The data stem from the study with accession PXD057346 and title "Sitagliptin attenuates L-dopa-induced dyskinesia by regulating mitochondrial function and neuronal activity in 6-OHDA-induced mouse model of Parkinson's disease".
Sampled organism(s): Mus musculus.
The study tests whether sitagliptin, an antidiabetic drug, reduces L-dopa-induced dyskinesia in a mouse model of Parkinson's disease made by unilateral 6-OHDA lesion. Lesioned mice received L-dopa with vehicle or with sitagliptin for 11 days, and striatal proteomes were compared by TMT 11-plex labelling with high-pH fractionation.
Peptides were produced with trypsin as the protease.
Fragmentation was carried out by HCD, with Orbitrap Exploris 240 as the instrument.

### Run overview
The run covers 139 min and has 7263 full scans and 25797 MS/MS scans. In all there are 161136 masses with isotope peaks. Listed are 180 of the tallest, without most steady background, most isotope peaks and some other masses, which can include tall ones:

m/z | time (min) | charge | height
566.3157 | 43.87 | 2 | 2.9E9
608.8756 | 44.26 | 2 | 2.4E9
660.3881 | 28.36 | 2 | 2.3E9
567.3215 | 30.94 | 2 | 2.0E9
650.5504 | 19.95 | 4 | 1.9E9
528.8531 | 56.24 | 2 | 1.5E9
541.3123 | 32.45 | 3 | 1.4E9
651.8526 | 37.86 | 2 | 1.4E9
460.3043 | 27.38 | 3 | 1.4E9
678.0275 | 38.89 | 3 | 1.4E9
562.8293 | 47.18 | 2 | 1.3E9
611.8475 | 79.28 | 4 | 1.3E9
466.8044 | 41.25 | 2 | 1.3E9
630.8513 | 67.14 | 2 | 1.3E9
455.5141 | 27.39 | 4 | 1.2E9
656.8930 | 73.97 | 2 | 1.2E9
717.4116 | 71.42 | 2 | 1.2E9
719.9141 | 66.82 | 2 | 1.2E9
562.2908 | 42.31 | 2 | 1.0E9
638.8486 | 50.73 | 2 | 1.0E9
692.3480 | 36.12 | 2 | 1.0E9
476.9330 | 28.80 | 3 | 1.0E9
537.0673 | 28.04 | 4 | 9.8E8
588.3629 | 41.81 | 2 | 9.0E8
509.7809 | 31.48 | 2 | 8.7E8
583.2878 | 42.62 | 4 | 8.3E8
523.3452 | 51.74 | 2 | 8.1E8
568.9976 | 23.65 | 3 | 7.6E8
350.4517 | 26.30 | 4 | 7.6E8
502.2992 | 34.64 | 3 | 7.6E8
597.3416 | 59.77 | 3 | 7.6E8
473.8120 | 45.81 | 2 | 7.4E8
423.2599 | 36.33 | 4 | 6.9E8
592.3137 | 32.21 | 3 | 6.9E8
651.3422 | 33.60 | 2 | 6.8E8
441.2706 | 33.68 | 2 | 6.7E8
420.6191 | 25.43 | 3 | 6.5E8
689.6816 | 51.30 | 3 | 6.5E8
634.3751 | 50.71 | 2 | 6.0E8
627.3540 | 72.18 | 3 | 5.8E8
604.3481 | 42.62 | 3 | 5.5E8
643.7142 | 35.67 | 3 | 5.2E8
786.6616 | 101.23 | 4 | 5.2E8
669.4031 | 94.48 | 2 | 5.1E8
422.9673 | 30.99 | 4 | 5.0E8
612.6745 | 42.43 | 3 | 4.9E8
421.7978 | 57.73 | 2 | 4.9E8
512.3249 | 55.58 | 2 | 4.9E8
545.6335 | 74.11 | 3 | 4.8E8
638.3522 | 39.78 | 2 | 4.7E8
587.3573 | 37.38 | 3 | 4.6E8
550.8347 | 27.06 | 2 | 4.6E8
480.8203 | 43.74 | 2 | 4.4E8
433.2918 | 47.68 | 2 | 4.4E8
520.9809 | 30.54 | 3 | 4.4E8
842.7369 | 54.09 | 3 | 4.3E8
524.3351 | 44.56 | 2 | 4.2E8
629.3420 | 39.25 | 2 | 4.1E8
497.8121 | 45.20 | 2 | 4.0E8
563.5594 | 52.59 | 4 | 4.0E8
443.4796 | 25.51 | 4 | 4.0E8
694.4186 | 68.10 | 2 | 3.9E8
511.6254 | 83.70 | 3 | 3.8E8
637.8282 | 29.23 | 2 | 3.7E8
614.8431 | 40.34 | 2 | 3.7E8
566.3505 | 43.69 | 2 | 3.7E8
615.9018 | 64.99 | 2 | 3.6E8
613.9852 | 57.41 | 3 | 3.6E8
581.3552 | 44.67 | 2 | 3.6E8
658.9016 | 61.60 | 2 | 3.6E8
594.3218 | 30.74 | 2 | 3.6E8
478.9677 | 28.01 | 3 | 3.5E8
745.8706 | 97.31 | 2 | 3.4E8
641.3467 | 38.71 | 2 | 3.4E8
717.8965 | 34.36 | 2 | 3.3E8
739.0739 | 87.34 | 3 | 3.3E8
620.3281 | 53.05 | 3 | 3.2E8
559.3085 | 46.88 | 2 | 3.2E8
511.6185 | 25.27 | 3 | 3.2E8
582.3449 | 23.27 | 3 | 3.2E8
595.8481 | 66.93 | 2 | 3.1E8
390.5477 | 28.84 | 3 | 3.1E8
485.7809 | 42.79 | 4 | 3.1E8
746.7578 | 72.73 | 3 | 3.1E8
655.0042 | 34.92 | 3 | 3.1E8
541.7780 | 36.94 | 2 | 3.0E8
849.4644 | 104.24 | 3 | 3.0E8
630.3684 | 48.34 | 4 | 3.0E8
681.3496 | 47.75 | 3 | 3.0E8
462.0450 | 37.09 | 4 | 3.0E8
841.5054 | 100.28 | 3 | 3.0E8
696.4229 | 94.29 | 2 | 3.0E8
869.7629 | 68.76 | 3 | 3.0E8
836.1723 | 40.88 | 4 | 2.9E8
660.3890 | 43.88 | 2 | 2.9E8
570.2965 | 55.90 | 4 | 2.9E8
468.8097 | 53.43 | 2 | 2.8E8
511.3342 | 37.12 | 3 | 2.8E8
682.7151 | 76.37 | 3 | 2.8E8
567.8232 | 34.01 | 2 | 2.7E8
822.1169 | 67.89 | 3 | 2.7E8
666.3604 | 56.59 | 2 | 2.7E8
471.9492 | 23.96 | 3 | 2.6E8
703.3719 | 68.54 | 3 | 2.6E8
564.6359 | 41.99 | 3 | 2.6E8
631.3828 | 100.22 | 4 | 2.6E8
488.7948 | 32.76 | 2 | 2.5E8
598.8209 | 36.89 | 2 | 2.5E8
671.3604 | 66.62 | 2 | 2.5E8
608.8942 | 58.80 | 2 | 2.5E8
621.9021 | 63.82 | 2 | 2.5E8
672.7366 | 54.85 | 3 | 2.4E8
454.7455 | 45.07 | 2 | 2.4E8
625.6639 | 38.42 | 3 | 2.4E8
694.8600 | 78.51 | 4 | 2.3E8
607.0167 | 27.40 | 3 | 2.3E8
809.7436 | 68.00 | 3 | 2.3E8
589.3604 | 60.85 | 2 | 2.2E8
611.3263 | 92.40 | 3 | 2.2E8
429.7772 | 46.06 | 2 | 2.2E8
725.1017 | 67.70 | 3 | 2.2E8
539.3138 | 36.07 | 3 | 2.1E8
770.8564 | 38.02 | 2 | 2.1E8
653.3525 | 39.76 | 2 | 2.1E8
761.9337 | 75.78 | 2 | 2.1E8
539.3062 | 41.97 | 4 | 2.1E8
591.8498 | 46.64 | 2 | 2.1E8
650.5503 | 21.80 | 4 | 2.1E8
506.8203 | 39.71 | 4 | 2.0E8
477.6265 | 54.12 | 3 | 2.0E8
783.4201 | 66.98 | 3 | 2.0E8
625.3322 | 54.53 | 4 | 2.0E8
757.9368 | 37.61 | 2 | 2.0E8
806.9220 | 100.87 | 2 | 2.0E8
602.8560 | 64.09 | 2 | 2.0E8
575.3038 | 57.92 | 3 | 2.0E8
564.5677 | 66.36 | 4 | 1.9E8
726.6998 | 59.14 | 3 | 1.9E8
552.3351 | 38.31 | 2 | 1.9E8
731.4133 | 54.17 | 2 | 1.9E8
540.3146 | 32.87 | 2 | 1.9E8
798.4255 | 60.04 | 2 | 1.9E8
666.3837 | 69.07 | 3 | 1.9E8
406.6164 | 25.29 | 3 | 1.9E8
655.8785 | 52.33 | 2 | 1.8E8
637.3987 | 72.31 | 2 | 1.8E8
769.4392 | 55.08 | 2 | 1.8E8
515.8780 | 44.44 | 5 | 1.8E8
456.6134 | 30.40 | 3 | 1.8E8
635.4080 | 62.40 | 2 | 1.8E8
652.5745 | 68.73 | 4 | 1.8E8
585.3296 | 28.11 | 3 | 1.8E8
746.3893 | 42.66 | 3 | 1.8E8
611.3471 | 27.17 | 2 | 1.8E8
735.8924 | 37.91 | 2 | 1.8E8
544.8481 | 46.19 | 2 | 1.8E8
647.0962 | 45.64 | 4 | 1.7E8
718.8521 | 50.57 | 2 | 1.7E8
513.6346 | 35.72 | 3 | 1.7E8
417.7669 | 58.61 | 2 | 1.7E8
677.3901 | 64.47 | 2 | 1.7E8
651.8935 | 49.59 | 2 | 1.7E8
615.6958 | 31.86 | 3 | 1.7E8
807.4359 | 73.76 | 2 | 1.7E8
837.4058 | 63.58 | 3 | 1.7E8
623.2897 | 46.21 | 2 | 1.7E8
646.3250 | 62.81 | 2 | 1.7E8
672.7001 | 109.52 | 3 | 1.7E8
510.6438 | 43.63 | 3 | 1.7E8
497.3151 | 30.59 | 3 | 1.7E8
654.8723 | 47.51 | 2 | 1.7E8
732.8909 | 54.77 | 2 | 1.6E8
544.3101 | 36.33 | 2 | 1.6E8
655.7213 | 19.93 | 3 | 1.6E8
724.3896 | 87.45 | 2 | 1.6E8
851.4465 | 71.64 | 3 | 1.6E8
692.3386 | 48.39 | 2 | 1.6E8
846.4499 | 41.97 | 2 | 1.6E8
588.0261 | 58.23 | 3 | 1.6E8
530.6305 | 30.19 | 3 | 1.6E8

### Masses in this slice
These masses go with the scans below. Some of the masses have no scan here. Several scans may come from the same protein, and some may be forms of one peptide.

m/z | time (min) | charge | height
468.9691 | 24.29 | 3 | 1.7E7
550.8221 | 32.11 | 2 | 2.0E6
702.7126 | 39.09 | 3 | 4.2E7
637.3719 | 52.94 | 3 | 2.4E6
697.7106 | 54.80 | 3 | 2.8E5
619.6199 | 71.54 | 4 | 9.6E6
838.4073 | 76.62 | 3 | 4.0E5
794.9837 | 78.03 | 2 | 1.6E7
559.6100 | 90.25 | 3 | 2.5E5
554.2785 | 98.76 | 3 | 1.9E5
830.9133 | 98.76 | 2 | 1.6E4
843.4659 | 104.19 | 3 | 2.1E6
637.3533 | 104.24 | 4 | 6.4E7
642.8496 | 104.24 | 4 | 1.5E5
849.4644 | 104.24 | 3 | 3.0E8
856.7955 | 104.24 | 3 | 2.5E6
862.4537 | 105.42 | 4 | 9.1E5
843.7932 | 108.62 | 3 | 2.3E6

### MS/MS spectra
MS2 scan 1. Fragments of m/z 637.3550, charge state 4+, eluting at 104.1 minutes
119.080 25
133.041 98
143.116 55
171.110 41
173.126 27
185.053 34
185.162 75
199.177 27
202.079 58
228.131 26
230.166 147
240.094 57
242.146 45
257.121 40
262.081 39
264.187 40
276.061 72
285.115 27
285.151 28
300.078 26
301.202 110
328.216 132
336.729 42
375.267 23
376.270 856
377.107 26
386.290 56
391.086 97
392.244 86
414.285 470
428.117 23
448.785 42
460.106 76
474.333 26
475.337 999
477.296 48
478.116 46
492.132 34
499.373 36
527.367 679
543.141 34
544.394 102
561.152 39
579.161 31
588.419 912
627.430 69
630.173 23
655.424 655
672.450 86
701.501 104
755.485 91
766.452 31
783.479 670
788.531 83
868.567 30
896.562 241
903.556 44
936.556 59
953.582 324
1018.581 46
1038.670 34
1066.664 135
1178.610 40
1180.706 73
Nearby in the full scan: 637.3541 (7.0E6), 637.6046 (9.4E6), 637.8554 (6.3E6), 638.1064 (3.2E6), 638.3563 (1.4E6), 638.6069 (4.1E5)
Candidates, best first:
1. (+229.16)-AILQQLGLNSTC(+57.02)DDSILVK(+229.16) (prob. 99%)
Source protein: Hexokinase-1 (Hk1, P17710)
Annotated peaks:
376.270	y(1) +K(+229.16)
475.337	y(2) +V
588.419	y(3) +L
701.501	y(4) +I
788.531	y(5) +S
903.556	y(6) +D
1018.581	y(7) +D
1178.610	y(8) +C(+57.02)
301.202	b(1) +(+229.16)-A
414.285	b(2) +I
527.367	b(3) +L
655.424	b(4) +Q
783.479	b(5) +Q
896.562	b(6) +L
953.582	b(7) +G
1066.664	b(8) +L
1180.706	b(9) +N
766.452	b(5)-NH3
936.556	b(7)-NH3
386.290	a(2)
499.373	a(3)
627.430	a(4)
755.485	a(5)
868.567	a(6)
1038.670	a(8)
143.116	int(LG-CO)
171.110	int(LG)
202.079	int(NS)
228.131	int(LN)
242.146	int(LQ)
257.121	int(QQ)
262.081	int(TC(+57.02))
276.061	int(C(+57.02)D)
285.151	int(GLN)
377.107	int(TC(+57.02)D)
391.086	int(C(+57.02)DD)
478.116	int(C(+57.02)DDS)
492.132	int(TC(+57.02)DD)
133.041	imm C(cam)
230.166	whole tag

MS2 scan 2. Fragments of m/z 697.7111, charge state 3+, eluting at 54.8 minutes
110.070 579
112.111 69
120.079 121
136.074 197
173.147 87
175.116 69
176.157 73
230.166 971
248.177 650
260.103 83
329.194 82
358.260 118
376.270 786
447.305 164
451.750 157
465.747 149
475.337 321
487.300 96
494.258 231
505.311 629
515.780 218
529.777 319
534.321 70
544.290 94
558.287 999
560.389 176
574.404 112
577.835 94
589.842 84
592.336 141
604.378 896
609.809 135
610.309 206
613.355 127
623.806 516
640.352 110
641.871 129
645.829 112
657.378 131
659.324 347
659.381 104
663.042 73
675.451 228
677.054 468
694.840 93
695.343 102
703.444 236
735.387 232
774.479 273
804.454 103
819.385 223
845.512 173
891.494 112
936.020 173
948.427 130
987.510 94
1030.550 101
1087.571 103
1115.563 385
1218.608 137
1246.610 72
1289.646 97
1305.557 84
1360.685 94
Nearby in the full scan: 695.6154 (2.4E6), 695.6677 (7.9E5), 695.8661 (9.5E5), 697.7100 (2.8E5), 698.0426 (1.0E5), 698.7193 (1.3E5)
Candidates, best first:
1. (+229.16)-RAAQ(+0.98)LC(+57.02)GAGMAAVVEK(+229.16) (prob. 95%)
Source protein: Hexokinase-1 (Hk1, P17710)
Annotated peaks:
376.270	y(1) +K(+229.16)
505.311	y(2) +E
604.378	y(3) +V
703.444	y(4) +V
774.479	y(5) +A
845.512	y(6) +A
657.378	b(4)
329.194	b(4)²⁺
465.747	b(6)²⁺ +LC(+57.02)
987.510	b(7) +G
494.258	b(7)²⁺
529.777	b(8)²⁺ +A
1115.563	b(9) +G
558.287	b(9)²⁺
1246.610	b(10) +M
623.806	b(10)²⁺
659.324	b(11)²⁺ +A
694.840	b(12)²⁺ +A
358.260	y(1)-H2O
487.300	y(2)-H2O
640.352	b(4)-NH3
1087.571	a(9)
1218.608	a(10)
260.103	int(AGM)
230.166	whole tag
695.343	b(12)²⁺ isotope

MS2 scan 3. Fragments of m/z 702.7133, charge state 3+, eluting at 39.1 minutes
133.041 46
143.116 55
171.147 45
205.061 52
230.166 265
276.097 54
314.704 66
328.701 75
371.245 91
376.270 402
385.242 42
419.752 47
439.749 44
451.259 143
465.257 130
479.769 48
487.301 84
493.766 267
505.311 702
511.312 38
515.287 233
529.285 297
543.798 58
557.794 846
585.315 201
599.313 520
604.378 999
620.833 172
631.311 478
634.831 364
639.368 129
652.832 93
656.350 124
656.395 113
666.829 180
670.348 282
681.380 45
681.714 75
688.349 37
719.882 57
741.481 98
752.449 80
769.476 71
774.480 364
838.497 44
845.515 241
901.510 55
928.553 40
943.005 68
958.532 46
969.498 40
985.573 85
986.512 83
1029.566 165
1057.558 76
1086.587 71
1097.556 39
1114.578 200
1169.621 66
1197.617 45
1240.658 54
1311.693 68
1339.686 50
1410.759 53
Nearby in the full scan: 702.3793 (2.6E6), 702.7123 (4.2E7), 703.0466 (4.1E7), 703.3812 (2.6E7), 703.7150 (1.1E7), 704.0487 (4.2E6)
Against scan 2, the neutral mass is about 15.01 Da heavier. The peaks in common include that scan's y(1), y(2), y(3), y(5) and y(6). Moved by the same mass, divided by the ion's charge: that scan's b(10)²⁺ to 631.311, b(11)²⁺ to 666.829.
Candidates, best first:
1. (+229.16)-RAAQLC(+57.02)GAGM(+15.99)AAVVEK(+229.16) (prob. 99%)
Source protein: Hexokinase-1 (Hk1, P17710)
Annotated peaks:
376.270	y(1) +K(+229.16)
505.311	y(2) +E
604.378	y(3) +V
774.480	y(5) +AV
845.515	y(6) +A
656.395	b(4)
328.701	b(4)²⁺
769.476	b(5) +L
385.242	b(5)²⁺
465.257	b(6)²⁺ +C(+57.02)
493.766	b(7)²⁺ +G
1057.558	b(8) +A
529.285	b(8)²⁺
1114.578	b(9) +G
557.794	b(9)²⁺
631.311	b(10)²⁺ +M(+15.99)
666.829	b(11)²⁺ +A
487.301	y(2)-H2O
928.553	y(7)-CH4SO
985.573	y(8)-CH4SO
511.312	b(3)-NH3
639.368	b(4)-NH3
752.449	b(5)-NH3
969.498	b(7)-NH3
1097.556	b(9)-NH3
1197.617	b(10)-CH4SO
1339.686	b(12)-CH4SO
741.481	a(5)
1029.566	a(8)
1086.587	a(9)
681.380	precursor-CH4SO³⁺
205.061	int(GM(+15.99))
276.097	int(AGM(+15.99))
133.041	imm C(cam)
230.166	whole tag
681.714	precursor-CH4SO³⁺ isotope

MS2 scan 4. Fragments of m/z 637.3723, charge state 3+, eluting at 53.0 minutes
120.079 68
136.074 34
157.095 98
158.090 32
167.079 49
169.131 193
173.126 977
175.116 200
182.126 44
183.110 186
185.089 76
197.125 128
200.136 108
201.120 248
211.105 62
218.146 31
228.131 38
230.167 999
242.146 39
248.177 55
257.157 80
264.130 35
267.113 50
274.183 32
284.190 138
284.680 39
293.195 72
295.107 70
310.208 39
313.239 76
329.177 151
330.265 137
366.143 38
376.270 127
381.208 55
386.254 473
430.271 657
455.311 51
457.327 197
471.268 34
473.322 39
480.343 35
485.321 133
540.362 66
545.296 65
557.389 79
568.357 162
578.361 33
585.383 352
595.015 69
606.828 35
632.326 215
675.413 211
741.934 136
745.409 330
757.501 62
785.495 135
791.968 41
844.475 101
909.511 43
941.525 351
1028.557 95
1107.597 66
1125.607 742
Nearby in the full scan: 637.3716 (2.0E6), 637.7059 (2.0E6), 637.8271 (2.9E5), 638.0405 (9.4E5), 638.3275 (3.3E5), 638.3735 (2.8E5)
Candidates, best first:
1. SLQVK(+229.16)PSPVLSDGVVR (prob. 99%)
Source protein: G-rich sequence factor 1 (Grsf1, Q8C5Q4)
Annotated peaks:
175.116	y(1) +R
274.183	y(2) +V
430.271	y(4) +GV
545.296	y(5) +D
632.326	y(6) +S
745.409	y(7) +L
844.475	y(8) +V
941.525	y(9) +P
471.268	y(9)²⁺
1028.557	y(10) +S
1125.607	y(11) +P
741.934	y(12)²⁺ +K(+229.16)
201.120	b(2) +SL
329.177	b(3) +Q
785.495	b(5) +VK(+229.16)
158.090	y(1)-NH3
257.157	y(2)-NH3
1107.597	y(11)-H2O
183.110	b(2)-H2O
173.126	a(2)
757.501	a(5)
157.095	int(GV)
167.079	int(PS-H2O)
169.131	int(PV-CO)
185.089	int(PS)
197.125	int(PV)
200.136	int(QV-CO)
228.131	int(QV)
242.146	int(LQ)
310.208	int(PVL)
381.208	int(PSPV)
455.311	int(K(+229.16)P)
457.327	int(VK(+229.16))
585.383	int(QVK(+229.16))
230.167	whole tag

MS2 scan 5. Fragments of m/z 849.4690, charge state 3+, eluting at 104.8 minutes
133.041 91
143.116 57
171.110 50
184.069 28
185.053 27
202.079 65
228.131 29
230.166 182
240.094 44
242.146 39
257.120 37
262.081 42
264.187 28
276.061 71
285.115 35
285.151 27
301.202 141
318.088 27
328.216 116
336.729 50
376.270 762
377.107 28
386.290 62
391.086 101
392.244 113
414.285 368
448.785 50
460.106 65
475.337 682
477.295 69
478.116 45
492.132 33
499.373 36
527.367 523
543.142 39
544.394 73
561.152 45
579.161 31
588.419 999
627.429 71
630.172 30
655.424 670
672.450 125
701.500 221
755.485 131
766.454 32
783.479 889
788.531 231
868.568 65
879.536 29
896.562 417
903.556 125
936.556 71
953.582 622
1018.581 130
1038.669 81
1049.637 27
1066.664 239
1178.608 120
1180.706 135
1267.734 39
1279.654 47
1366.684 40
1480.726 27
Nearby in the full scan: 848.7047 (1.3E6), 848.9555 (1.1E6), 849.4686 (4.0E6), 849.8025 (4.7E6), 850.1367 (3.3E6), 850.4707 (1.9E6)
The same neutral mass as scan 1, at another charge. Shared peaks include that scan's y(1), y(2), y(3), y(4), y(5), y(6), y(7) and y(8).
Candidates, best first:
1. (+229.16)-AILQQLGLNSTC(+57.02)DDSILVK(+229.16) (prob. 99%)
Source protein: Hexokinase-1 (Hk1, P17710)
Annotated peaks:
376.270	y(1) +K(+229.16)
475.337	y(2) +V
588.419	y(3) +L
701.500	y(4) +I
788.531	y(5) +S
903.556	y(6) +D
1018.581	y(7) +D
1178.608	y(8) +C(+57.02)
1279.654	y(9) +T
1366.684	y(10) +S
1480.726	y(11) +N
301.202	b(1) +(+229.16)-A
414.285	b(2) +I
527.367	b(3) +L
655.424	b(4) +Q
783.479	b(5) +Q
896.562	b(6) +L
953.582	b(7) +G
1066.664	b(8) +L
1180.706	b(9) +N
1267.734	b(10) +S
766.454	b(5)-NH3
879.536	b(6)-NH3
936.556	b(7)-NH3
1049.637	b(8)-NH3
386.290	a(2)
499.373	a(3)
627.429	a(4)
755.485	a(5)
868.568	a(6)
1038.669	a(8)
143.116	int(LG-CO)
171.110	int(LG)
184.069	int(NS-H2O)
202.079	int(NS)
228.131	int(LN)
242.146	int(LQ)
257.120	int(QQ)
262.081	int(TC(+57.02))
276.061	int(C(+57.02)D)
285.151	int(GLN)
318.088	int(DDS)
377.107	int(TC(+57.02)D)
391.086	int(C(+57.02)DD)
478.116	int(C(+57.02)DDS)
492.132	int(TC(+57.02)DD)
133.041	imm C(cam)
230.166	whole tag

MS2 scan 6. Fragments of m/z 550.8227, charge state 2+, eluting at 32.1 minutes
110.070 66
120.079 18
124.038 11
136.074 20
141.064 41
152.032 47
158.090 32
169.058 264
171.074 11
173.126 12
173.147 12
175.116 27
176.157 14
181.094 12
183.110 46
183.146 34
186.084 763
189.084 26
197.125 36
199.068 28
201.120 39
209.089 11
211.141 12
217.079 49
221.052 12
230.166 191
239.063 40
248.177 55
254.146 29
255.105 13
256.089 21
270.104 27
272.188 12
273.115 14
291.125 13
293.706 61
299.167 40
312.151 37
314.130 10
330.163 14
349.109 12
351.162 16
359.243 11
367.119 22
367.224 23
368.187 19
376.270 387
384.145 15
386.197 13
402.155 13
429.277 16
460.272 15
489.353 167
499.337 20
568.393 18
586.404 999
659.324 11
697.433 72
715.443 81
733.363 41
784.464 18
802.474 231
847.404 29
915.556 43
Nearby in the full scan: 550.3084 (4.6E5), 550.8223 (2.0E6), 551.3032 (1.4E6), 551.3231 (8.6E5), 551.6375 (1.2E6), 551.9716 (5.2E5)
Candidates, best first:
1. GQISEPLK(+229.16) (prob. 99%)
Source protein: Hexokinase-1 (Hk1, P17710)
Annotated peaks:
376.270	y(1) +K(+229.16)
489.353	y(2) +L
586.404	y(3) +P
715.443	y(4) +E
802.474	y(5) +S
915.556	y(6) +I
186.084	b(2) +GQ
299.167	b(3) +I
386.197	b(4) +S
359.243	y(1)-NH3
568.393	y(3)-H2O
697.433	y(4)-H2O
784.464	y(5)-H2O
169.058	b(2)-NH3
368.187	b(4)-H2O
158.090	a(2)
173.126	int(IS-CO)
183.110	int(IS-H2O)
183.146	int(PL-CO)
189.084	int(SE-CO)
199.068	int(SE-H2O)
201.120	int(IS)
211.141	int(PL)
217.079	int(SE)
312.151	int(ISE-H2O)
314.130	int(SEP)
330.163	int(ISE)
230.166	whole tag

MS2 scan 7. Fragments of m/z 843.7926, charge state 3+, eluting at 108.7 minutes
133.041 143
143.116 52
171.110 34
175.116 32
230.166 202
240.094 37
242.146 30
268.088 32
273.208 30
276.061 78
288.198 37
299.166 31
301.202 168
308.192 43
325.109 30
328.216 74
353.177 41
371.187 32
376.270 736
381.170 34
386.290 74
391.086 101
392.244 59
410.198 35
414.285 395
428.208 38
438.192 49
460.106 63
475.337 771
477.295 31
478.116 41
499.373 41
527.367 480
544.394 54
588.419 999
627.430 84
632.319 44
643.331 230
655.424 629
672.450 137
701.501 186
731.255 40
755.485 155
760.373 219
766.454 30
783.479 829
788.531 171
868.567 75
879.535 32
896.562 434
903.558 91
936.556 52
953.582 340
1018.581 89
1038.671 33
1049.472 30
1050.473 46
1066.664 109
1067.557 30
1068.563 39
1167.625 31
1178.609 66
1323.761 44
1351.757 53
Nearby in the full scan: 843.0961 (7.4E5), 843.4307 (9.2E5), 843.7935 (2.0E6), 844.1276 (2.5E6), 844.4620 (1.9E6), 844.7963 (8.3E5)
Compared with scan 5, the neutral mass is about 17.03 Da lighter. Shared peaks include that scan's y(1), y(2), y(3), y(4), y(5), y(6), y(7) and y(8).
Candidates, best first:
1. (+229.16)-AILQQLGLN(-17.03)STC(+57.02)DDSILVK(+229.16) (prob. 70%)
Source protein: Hexokinase-1 (Hk1, P17710), if the peptide is right
Annotated peaks:
376.270	y(1) +K(+229.16)
475.337	y(2) +V
588.419	y(3) +L
701.501	y(4) +I
788.531	y(5) +S
903.558	y(6) +D
1018.581	y(7) +D
1178.609	y(8) +C(+57.02)
301.202	b(1) +(+229.16)-A
414.285	b(2) +I
527.367	b(3) +L
655.424	b(4) +Q
783.479	b(5) +Q
896.562	b(6) +L
953.582	b(7) +G
1066.664	b(8) +L
1351.757	b(11) +N(-17.03)ST
766.454	b(5)-NH3
879.535	b(6)-NH3
936.556	b(7)-NH3
273.208	a(1)
386.290	a(2)
499.373	a(3)
627.430	a(4)
755.485	a(5)
868.567	a(6)
1038.671	a(8)
1323.761	a(11)
143.116	int(LG-CO)
171.110	int(LG)
242.146	int(LQ)
276.061	int(C(+57.02)D)
299.166	int(QLG)
391.086	int(C(+57.02)DD)
478.116	int(C(+57.02)DDS)
133.041	imm C(cam)
230.166	whole tag

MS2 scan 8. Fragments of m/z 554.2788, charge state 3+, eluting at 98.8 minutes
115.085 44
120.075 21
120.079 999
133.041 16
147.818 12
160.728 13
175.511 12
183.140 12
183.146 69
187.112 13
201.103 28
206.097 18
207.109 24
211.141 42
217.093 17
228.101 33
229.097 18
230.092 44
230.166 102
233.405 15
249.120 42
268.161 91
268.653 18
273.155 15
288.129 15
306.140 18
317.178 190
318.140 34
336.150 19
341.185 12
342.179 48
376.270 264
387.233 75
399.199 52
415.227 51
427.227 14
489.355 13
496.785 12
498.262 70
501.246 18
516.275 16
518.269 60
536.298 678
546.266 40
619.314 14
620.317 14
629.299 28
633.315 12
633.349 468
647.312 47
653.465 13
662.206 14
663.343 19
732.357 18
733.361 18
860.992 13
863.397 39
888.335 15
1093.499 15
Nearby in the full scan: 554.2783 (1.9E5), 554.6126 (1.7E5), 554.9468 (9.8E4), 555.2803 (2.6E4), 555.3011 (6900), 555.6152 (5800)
Candidates, best first:
1. MPLGFTFSFPC(+57.02)K(+229.16) (prob. 99%)
Source protein: Hexokinase-1 (Hk1, P17710)
Annotated peaks:
376.270	y(1) +K(+229.16)
536.298	y(2) +C(+57.02)
268.653	y(2)²⁺
633.349	y(3) +P
317.178	y(3)²⁺
229.097	b(2) +MP
342.179	b(3) +L
399.199	b(4) +G
546.266	b(5) +F
647.312	b(6) +T
629.299	b(6)-H2O
863.397	b(8)-H2O
201.103	a(2)
518.269	a(5)
619.314	a(6)
183.146	int(PL-CO)
211.141	int(PL)
249.120	int(FT)
268.161	int(PLG)
288.129	int(GFT-H2O)
306.140	int(GFT)
318.140	int(TFS-H2O)
336.150	int(TFS)
415.227	int(PLGF)
516.275	int(PLGFT)
663.343	int(PLGFTF)
120.079	imm F
133.041	imm C(cam)
230.166	whole tag

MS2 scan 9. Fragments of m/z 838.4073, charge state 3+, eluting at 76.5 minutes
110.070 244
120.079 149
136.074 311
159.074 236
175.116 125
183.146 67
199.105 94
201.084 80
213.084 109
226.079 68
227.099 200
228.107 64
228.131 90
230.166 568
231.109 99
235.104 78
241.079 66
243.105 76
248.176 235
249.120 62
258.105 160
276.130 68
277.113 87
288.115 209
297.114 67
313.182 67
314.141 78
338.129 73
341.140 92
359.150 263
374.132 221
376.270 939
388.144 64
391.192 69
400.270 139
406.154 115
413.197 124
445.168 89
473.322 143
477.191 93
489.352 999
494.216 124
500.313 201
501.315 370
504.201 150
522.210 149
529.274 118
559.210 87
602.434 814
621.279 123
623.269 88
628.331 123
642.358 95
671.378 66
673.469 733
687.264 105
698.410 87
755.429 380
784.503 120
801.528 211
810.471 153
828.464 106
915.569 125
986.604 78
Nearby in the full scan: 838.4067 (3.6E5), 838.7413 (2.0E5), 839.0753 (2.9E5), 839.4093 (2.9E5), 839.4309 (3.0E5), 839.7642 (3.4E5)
Candidates, best first:
1. TGEAYVQFEEPEM(+15.99)ANQALLK(+229.16) (prob. 98%)
Source protein: G-rich sequence factor 1 (Grsf1, Q8C5Q4)
Annotated peaks:
376.270	y(1) +K(+229.16)
489.352	y(2) +L
602.434	y(3) +L
673.469	y(4) +A
801.528	y(5) +Q
915.569	y(6) +N
986.604	y(7) +A
159.074	b(2) +TG
288.115	b(3) +E
359.150	b(4) +A
522.210	b(5) +Y
621.279	b(6) +V
784.503	y(5)-NH3
341.140	b(4)-H2O
504.201	b(5)-H2O
494.216	a(5)
199.105	int(EP-CO)
201.084	int(EA)
227.099	int(EP)
228.131	int(VQ)
235.104	int(AY)
243.105	int(NQ)
249.120	int(FE-CO)
258.105	int(GEA)
276.130	int(QF)
277.113	int(FE)
313.182	int(QAL)
314.141	int(ANQ)
374.132	int(PEM(+15.99))
388.144	int(FEE-H2O)
391.192	int(YVQ)
406.154	int(FEE)
445.168	int(PEM(+15.99)A)
559.210	int(PEM(+15.99)AN)
687.264	int(PEM(+15.99)ANQ)
120.079	imm F
136.074	imm Y
230.166	whole tag

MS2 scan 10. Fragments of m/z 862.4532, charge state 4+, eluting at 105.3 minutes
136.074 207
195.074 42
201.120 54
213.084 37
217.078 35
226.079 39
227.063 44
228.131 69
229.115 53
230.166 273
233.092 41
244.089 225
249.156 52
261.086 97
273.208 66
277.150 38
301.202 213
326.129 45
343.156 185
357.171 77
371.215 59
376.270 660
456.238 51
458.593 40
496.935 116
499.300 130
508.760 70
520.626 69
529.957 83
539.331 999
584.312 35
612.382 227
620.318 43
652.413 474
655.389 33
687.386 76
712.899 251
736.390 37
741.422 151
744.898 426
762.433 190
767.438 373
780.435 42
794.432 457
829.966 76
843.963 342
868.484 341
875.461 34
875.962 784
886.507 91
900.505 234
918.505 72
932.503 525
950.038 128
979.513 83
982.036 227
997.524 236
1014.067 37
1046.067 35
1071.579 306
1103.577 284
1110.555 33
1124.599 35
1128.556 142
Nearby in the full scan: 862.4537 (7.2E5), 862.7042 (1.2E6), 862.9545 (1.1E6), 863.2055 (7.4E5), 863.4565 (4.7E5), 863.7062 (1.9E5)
Candidates, best first:
1. (+229.16)-APTIEQM(+15.99)K(+229.16)DVYIVQDLMETDLYK(+229.16) (prob. 99%)
Source protein: Mitogen-activated protein kinase 1 (Mapk1, P63085)
Annotated peaks:
376.270	y(1) +K(+229.16)
539.331	y(2) +Y
652.413	y(3) +L
767.438	y(4) +D
868.484	y(5) +T
997.524	y(6) +E
1128.556	y(7) +M
301.202	b(1) +(+229.16)-A
499.300	b(3) +PT
612.382	b(4) +I
741.422	b(5) +E
687.386	b(8)²⁺ +QM(+15.99)K(+229.16)
744.898	b(9)²⁺ +D
794.432	b(10)²⁺ +V
875.962	b(11)²⁺ +Y
932.503	b(12)²⁺ +I
982.036	b(13)²⁺ +V
1046.067	b(14)²⁺ +Q
1103.577	b(15)²⁺ +D
979.513	y(6)-H2O
1110.555	y(7)-H2O
736.390	b(9)-NH3²⁺
273.208	a(1)
201.120	int(DL-CO)
217.078	int(TD)
228.131	int(VQ)
229.115	int(DL)
233.092	int(ME-CO)
244.089	int(QD)
249.156	int(YI-CO)
261.086	int(ME)
277.150	int(YI)
343.156	int(VQD)
357.171	int(QDL)
456.238	int(IVQD)
620.318	int(M(+15.99)K(+229.16)D)
136.074	imm Y
230.166	whole tag

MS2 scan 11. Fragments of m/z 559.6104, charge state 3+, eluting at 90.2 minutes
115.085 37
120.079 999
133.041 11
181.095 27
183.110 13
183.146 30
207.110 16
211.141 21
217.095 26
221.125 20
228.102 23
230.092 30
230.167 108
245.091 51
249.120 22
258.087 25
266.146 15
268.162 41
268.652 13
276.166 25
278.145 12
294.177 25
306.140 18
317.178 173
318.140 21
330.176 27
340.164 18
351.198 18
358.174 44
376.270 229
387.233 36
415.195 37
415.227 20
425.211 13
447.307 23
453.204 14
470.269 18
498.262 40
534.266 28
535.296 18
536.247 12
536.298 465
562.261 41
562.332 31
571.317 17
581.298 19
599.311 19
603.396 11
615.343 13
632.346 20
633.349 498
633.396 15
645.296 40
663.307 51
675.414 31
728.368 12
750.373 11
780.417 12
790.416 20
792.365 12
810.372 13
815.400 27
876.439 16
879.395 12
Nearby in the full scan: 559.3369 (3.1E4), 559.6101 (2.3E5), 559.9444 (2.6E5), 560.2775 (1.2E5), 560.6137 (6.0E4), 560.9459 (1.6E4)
Compared with scan 8, this peptide measures about 15.99 Da heavier. Recurring here: that scan's y(1), y(2), y(2)²⁺, y(3) and y(3)²⁺. Shifted by that mass: that scan's b(2) to 245.091, b(3) to 358.174, b(4) to 415.195, b(5) to 562.261, b(6) to 663.307.
Candidates, best first:
1. M(+15.99)PLGFTFSFPC(+57.02)K(+229.16) (prob. 95%)
Source protein: Hexokinase-1 (Hk1, P17710)
Annotated peaks:
376.270	y(1) +K(+229.16)
536.298	y(2) +C(+57.02)
268.652	y(2)²⁺
633.349	y(3) +P
317.178	y(3)²⁺
780.417	y(4) +F
245.091	b(2) +M(+15.99)P
358.174	b(3) +L
415.195	b(4) +G
562.261	b(5) +F
663.307	b(6) +T
810.372	b(7) +F
615.343	y(3)-H2O
181.095	b(2)-CH4SO
294.177	b(3)-CH4SO
340.164	b(3)-H2O
351.198	b(4)-CH4SO
498.262	b(5)-CH4SO
599.311	b(6)-CH4SO
645.296	b(6)-H2O
792.365	b(7)-H2O
879.395	b(8)-H2O
217.095	a(2)
330.176	a(3)
534.266	a(5)
183.146	int(PL-CO)
211.141	int(PL)
221.125	int(FT-CO)
230.092	int(PC(+57.02)-CO)
249.120	int(FT)
258.087	int(PC(+57.02))
268.162	int(PLG)
306.140	int(GFT)
415.227	int(PLGF)
453.204	int(GFTF)
120.079	imm F
133.041	imm C(cam)
230.167	whole tag

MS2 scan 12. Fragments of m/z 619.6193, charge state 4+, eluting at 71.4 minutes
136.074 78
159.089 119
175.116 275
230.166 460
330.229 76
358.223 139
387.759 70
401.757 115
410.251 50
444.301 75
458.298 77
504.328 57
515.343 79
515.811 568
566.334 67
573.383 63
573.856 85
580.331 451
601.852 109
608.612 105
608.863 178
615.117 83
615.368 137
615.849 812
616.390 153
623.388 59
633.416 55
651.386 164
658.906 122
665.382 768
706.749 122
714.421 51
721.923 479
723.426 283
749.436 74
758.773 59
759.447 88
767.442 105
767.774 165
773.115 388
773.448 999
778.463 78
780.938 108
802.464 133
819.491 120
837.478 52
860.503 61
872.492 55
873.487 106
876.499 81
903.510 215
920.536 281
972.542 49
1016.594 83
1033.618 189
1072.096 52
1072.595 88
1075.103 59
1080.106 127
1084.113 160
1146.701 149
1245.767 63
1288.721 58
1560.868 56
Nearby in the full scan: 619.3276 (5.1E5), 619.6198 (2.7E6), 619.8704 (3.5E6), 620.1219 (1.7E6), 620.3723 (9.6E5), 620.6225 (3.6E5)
Candidates, best first:
1. (+229.16)-QSK(+229.16)IDEAVLITWTK(+229.16)R (prob. 99%)
Source protein: Hexokinase-1 (Hk1, P17710)
Annotated peaks:
175.116	y(1) +R
633.416	y(3) +TK(+229.16)
819.491	y(4) +W
410.251	y(4)²⁺
920.536	y(5) +T
1033.618	y(6) +I
1146.701	y(7) +L
573.856	y(7)²⁺
1245.767	y(8) +V
623.388	y(8)²⁺
658.906	y(9)²⁺ +A
723.426	y(10)²⁺ +E
1560.868	y(11) +D
780.938	y(11)²⁺
837.478	y(12)²⁺ +I
706.749	y(14)³⁺ +SK(+229.16)
358.223	b(1) +(+229.16)-Q
401.757	b(3)²⁺ +SK(+229.16)
458.298	b(4)²⁺ +I
515.811	b(5)²⁺ +D
580.331	b(6)²⁺ +E
615.849	b(7)²⁺ +A
665.382	b(8)²⁺ +V
721.923	b(9)²⁺ +L
778.463	b(10)²⁺ +I
972.542	b(13)²⁺ +TWT
515.343	y(2)-NH3
616.390	y(3)-NH3
802.464	y(4)-NH3
903.510	y(5)-NH3
1016.594	y(6)-NH3
714.421	y(10)-H2O²⁺
330.229	a(1)
615.117	precursor-H2O⁴⁺
159.089	imm W
230.166	whole tag
615.368	precursor-H2O⁴⁺ isotope

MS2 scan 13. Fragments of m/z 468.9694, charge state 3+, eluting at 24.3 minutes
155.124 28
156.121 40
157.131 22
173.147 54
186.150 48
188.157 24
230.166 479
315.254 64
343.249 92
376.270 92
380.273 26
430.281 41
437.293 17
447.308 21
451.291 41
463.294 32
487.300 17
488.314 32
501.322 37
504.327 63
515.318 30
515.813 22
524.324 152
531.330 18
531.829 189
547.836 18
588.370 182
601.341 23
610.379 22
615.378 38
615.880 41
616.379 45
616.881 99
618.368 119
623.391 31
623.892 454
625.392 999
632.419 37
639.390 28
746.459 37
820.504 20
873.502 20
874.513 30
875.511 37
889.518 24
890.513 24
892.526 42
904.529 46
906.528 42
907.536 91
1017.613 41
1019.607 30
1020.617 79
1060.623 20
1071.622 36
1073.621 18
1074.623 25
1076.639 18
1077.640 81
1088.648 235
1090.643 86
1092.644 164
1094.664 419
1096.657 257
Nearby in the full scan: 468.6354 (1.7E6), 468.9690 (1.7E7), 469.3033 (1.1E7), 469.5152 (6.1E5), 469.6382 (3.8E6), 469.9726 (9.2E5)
Candidates, best first:
1. (+229.16)-K(+229.16)LSGGQK(+229.16) (prob. 75%)
2. (+229.16)-LK(+229.16)SGGQK(+229.16) (prob. 10%)
The peaks leave doubt about the order of one residue pair.
Source protein: ATP-binding cassette sub-family F member 1 (Abcf1, Q6P542) (or a close relative), if the peptide is right
Annotated peaks (best match):
376.270	y(1) +K(+229.16)
504.327	y(2) +Q
618.368	y(4) +GG
451.291	b(5)²⁺
515.318	b(6)²⁺ +Q
487.300	y(2)-NH3
601.341	y(4)-NH3
463.294	precursor-NH3³⁺
230.166	whole tag

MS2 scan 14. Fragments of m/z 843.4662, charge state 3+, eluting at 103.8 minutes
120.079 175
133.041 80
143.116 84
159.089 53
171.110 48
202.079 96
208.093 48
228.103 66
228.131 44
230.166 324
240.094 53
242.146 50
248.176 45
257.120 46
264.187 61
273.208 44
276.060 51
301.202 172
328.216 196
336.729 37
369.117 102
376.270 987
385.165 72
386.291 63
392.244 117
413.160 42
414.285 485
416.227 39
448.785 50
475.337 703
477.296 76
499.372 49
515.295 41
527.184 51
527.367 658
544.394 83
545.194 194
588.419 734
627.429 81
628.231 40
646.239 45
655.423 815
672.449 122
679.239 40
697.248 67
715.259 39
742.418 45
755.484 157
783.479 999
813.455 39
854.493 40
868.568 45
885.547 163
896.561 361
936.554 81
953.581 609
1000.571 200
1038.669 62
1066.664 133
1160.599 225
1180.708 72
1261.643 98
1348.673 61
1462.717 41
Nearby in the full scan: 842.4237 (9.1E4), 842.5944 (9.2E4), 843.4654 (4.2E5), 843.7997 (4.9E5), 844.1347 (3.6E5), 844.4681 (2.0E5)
Relative to scan 5, the neutral mass is about 18.01 Da lighter. The peaks in common include scan 5's b(5), b(6), b(7), b(8), b(9), y(1), y(2) and y(3). Shifted by that mass: scan 5's y(6) to 885.547, y(7) to 1000.571, y(8) to 1160.599, y(9) to 1261.643, y(10) to 1348.673.
Candidates, best first:
1. (+229.16)-AILQQLGLNSTC(+57.02)DDS(-18.01)ILVK(+229.16) (prob. 55%)
2. (+229.16)-AILQQLGLNSTC(+57.02)DD(-18.01)SILVK(+229.16) (prob. 30%)
The site of the modification is ambiguous.
Source protein: Hexokinase-1 (Hk1, P17710)
Annotated peaks (best match):
376.270	y(1) +K(+229.16)
475.337	y(2) +V
588.419	y(3) +L
885.547	y(6) +DS(-18.01)I
1000.571	y(7) +D
1160.599	y(8) +C(+57.02)
1261.643	y(9) +T
1348.673	y(10) +S
1462.717	y(11) +N
301.202	b(1) +(+229.16)-A
414.285	b(2) +I
527.367	b(3) +L
655.423	b(4) +Q
783.479	b(5) +Q
896.561	b(6) +L
953.581	b(7) +G
1066.664	b(8) +L
1180.708	b(9) +N
936.554	b(7)-NH3
273.208	a(1)
386.291	a(2)
499.372	a(3)
627.429	a(4)
755.484	a(5)
868.568	a(6)
1038.669	a(8)
143.116	int(LG-CO)
171.110	int(LG)
202.079	int(NS)
228.131	int(LN)
242.146	int(LQ)
257.120	int(QQ)
276.060	int(C(+57.02)D)
413.160	int(DDS(-18.01)I)
133.041	imm C(cam)
230.166	whole tag

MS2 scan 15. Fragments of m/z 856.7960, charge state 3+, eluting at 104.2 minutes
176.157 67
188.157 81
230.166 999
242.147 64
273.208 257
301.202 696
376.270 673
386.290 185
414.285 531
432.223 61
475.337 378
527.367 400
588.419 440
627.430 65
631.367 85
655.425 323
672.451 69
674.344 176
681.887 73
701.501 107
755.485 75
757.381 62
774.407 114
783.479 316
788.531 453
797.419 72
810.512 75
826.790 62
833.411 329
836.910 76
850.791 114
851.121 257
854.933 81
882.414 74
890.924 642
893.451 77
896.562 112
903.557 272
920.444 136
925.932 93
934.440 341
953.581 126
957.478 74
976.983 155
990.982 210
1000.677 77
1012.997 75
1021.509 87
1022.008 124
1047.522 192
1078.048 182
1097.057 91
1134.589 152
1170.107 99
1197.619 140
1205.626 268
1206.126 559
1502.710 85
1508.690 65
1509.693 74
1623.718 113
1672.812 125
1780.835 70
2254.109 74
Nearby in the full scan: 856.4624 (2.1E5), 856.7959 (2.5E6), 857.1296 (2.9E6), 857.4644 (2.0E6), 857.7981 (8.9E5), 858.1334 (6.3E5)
Against scan 1, this peptide measures about 21.98 Da heavier. The peaks in common include scan 1's b(6), b(7), y(1), y(2), y(3), y(4), y(5) and y(6).
Candidates, best first:
1. (+229.16)-AILQQLGLNSTC(+57.02)DDSILVK(+229.16) plus a sodium ion in place of a proton (+21.982 Da), site not determined (prob. 90%)
Source protein: Hexokinase-1 (Hk1, P17710)
Annotated peaks:
376.270	y(1) +K(+229.16)
475.337	y(2) +V
588.419	y(3) +L
701.501	y(4) +I
788.531	y(5) +S
903.557	y(6) +D
1502.710	y(11)
1672.812	y(13) +GL
836.910	y(13)²⁺
893.451	y(14)²⁺ +L
957.478	y(15)²⁺ +Q
1021.509	y(16)²⁺ +Q
1078.048	y(17)²⁺ +L
1134.589	y(18)²⁺ +I
301.202	b(1) +(+229.16)-A
414.285	b(2) +I
527.367	b(3) +L
655.425	b(4) +Q
783.479	b(5) +Q
896.562	b(6) +L
953.581	b(7) +G
1780.835	b(14)
1012.997	y(16)-NH3²⁺
273.208	a(1)
386.290	a(2)
627.430	a(4)
755.485	a(5)
850.791	precursor-H2O³⁺
851.121	precursor-NH3³⁺
242.147	int(LQ)
230.166	whole tag
1022.008	y(16)²⁺ isotope

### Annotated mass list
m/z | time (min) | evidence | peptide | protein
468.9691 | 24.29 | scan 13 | (+229.16)-K(+229.16)LSGGQK(+229.16) (uncertain) | Abcf1 (or a close relative), if the peptide is right
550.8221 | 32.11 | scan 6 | GQISEPLK(+229.16) | Hk1
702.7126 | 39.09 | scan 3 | (+229.16)-RAAQLC(+57.02)GAGM(+15.99)AAVVEK(+229.16) | Hk1
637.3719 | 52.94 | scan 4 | SLQVK(+229.16)PSPVLSDGVVR | Grsf1
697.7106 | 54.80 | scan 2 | (+229.16)-RAAQ(+0.98)LC(+57.02)GAGMAAVVEK(+229.16) | Hk1
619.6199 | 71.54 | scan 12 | (+229.16)-QSK(+229.16)IDEAVLITWTK(+229.16)R | Hk1
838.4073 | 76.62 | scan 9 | TGEAYVQFEEPEM(+15.99)ANQALLK(+229.16) | Grsf1
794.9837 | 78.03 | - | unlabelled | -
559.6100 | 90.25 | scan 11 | M(+15.99)PLGFTFSFPC(+57.02)K(+229.16) | Hk1
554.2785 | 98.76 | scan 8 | MPLGFTFSFPC(+57.02)K(+229.16) | Hk1
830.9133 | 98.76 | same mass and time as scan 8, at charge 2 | MPLGFTFSFPC(+57.02)K(+229.16) | Hk1
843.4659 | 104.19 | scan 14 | (+229.16)-AILQQLGLNSTC(+57.02)DDS(-18.01)ILVK(+229.16) (site uncertain) | Hk1
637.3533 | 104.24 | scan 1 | (+229.16)-AILQQLGLNSTC(+57.02)DDSILVK(+229.16) | Hk1
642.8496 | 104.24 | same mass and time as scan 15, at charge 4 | (+229.16)-AILQQLGLNSTC(+57.02)DDSILVK(+229.16), carrying a sodium ion in place of a proton (+21.982 Da) at an undetermined site | Hk1
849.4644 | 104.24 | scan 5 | (+229.16)-AILQQLGLNSTC(+57.02)DDSILVK(+229.16) | Hk1
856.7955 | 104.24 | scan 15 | (+229.16)-AILQQLGLNSTC(+57.02)DDSILVK(+229.16) plus a sodium ion in place of a proton (+21.982 Da), site not determined | Hk1
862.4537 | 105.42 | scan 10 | (+229.16)-APTIEQM(+15.99)K(+229.16)DVYIVQDLMETDLYK(+229.16) | Mapk1
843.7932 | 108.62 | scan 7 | (+229.16)-AILQQLGLN(-17.03)STC(+57.02)DDSILVK(+229.16) (uncertain) | Hk1, if the peptide is right

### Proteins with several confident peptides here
- Scans 1, 2, 3, 5, 6, 8, 11, 12, 14 and 15: 5 peptides of Hexokinase-1 (Hk1, P17710). These scans cover residues 216-230, 652-663, 826-833, 858-876 and 885-900 of its 974 residues. Scan 7 may belong here too.
- Scans 4 and 9: 2 peptides of G-rich sequence factor 1 (Grsf1, Q8C5Q4). These scans cover residues 237-252 and 289-308 of its 479 residues.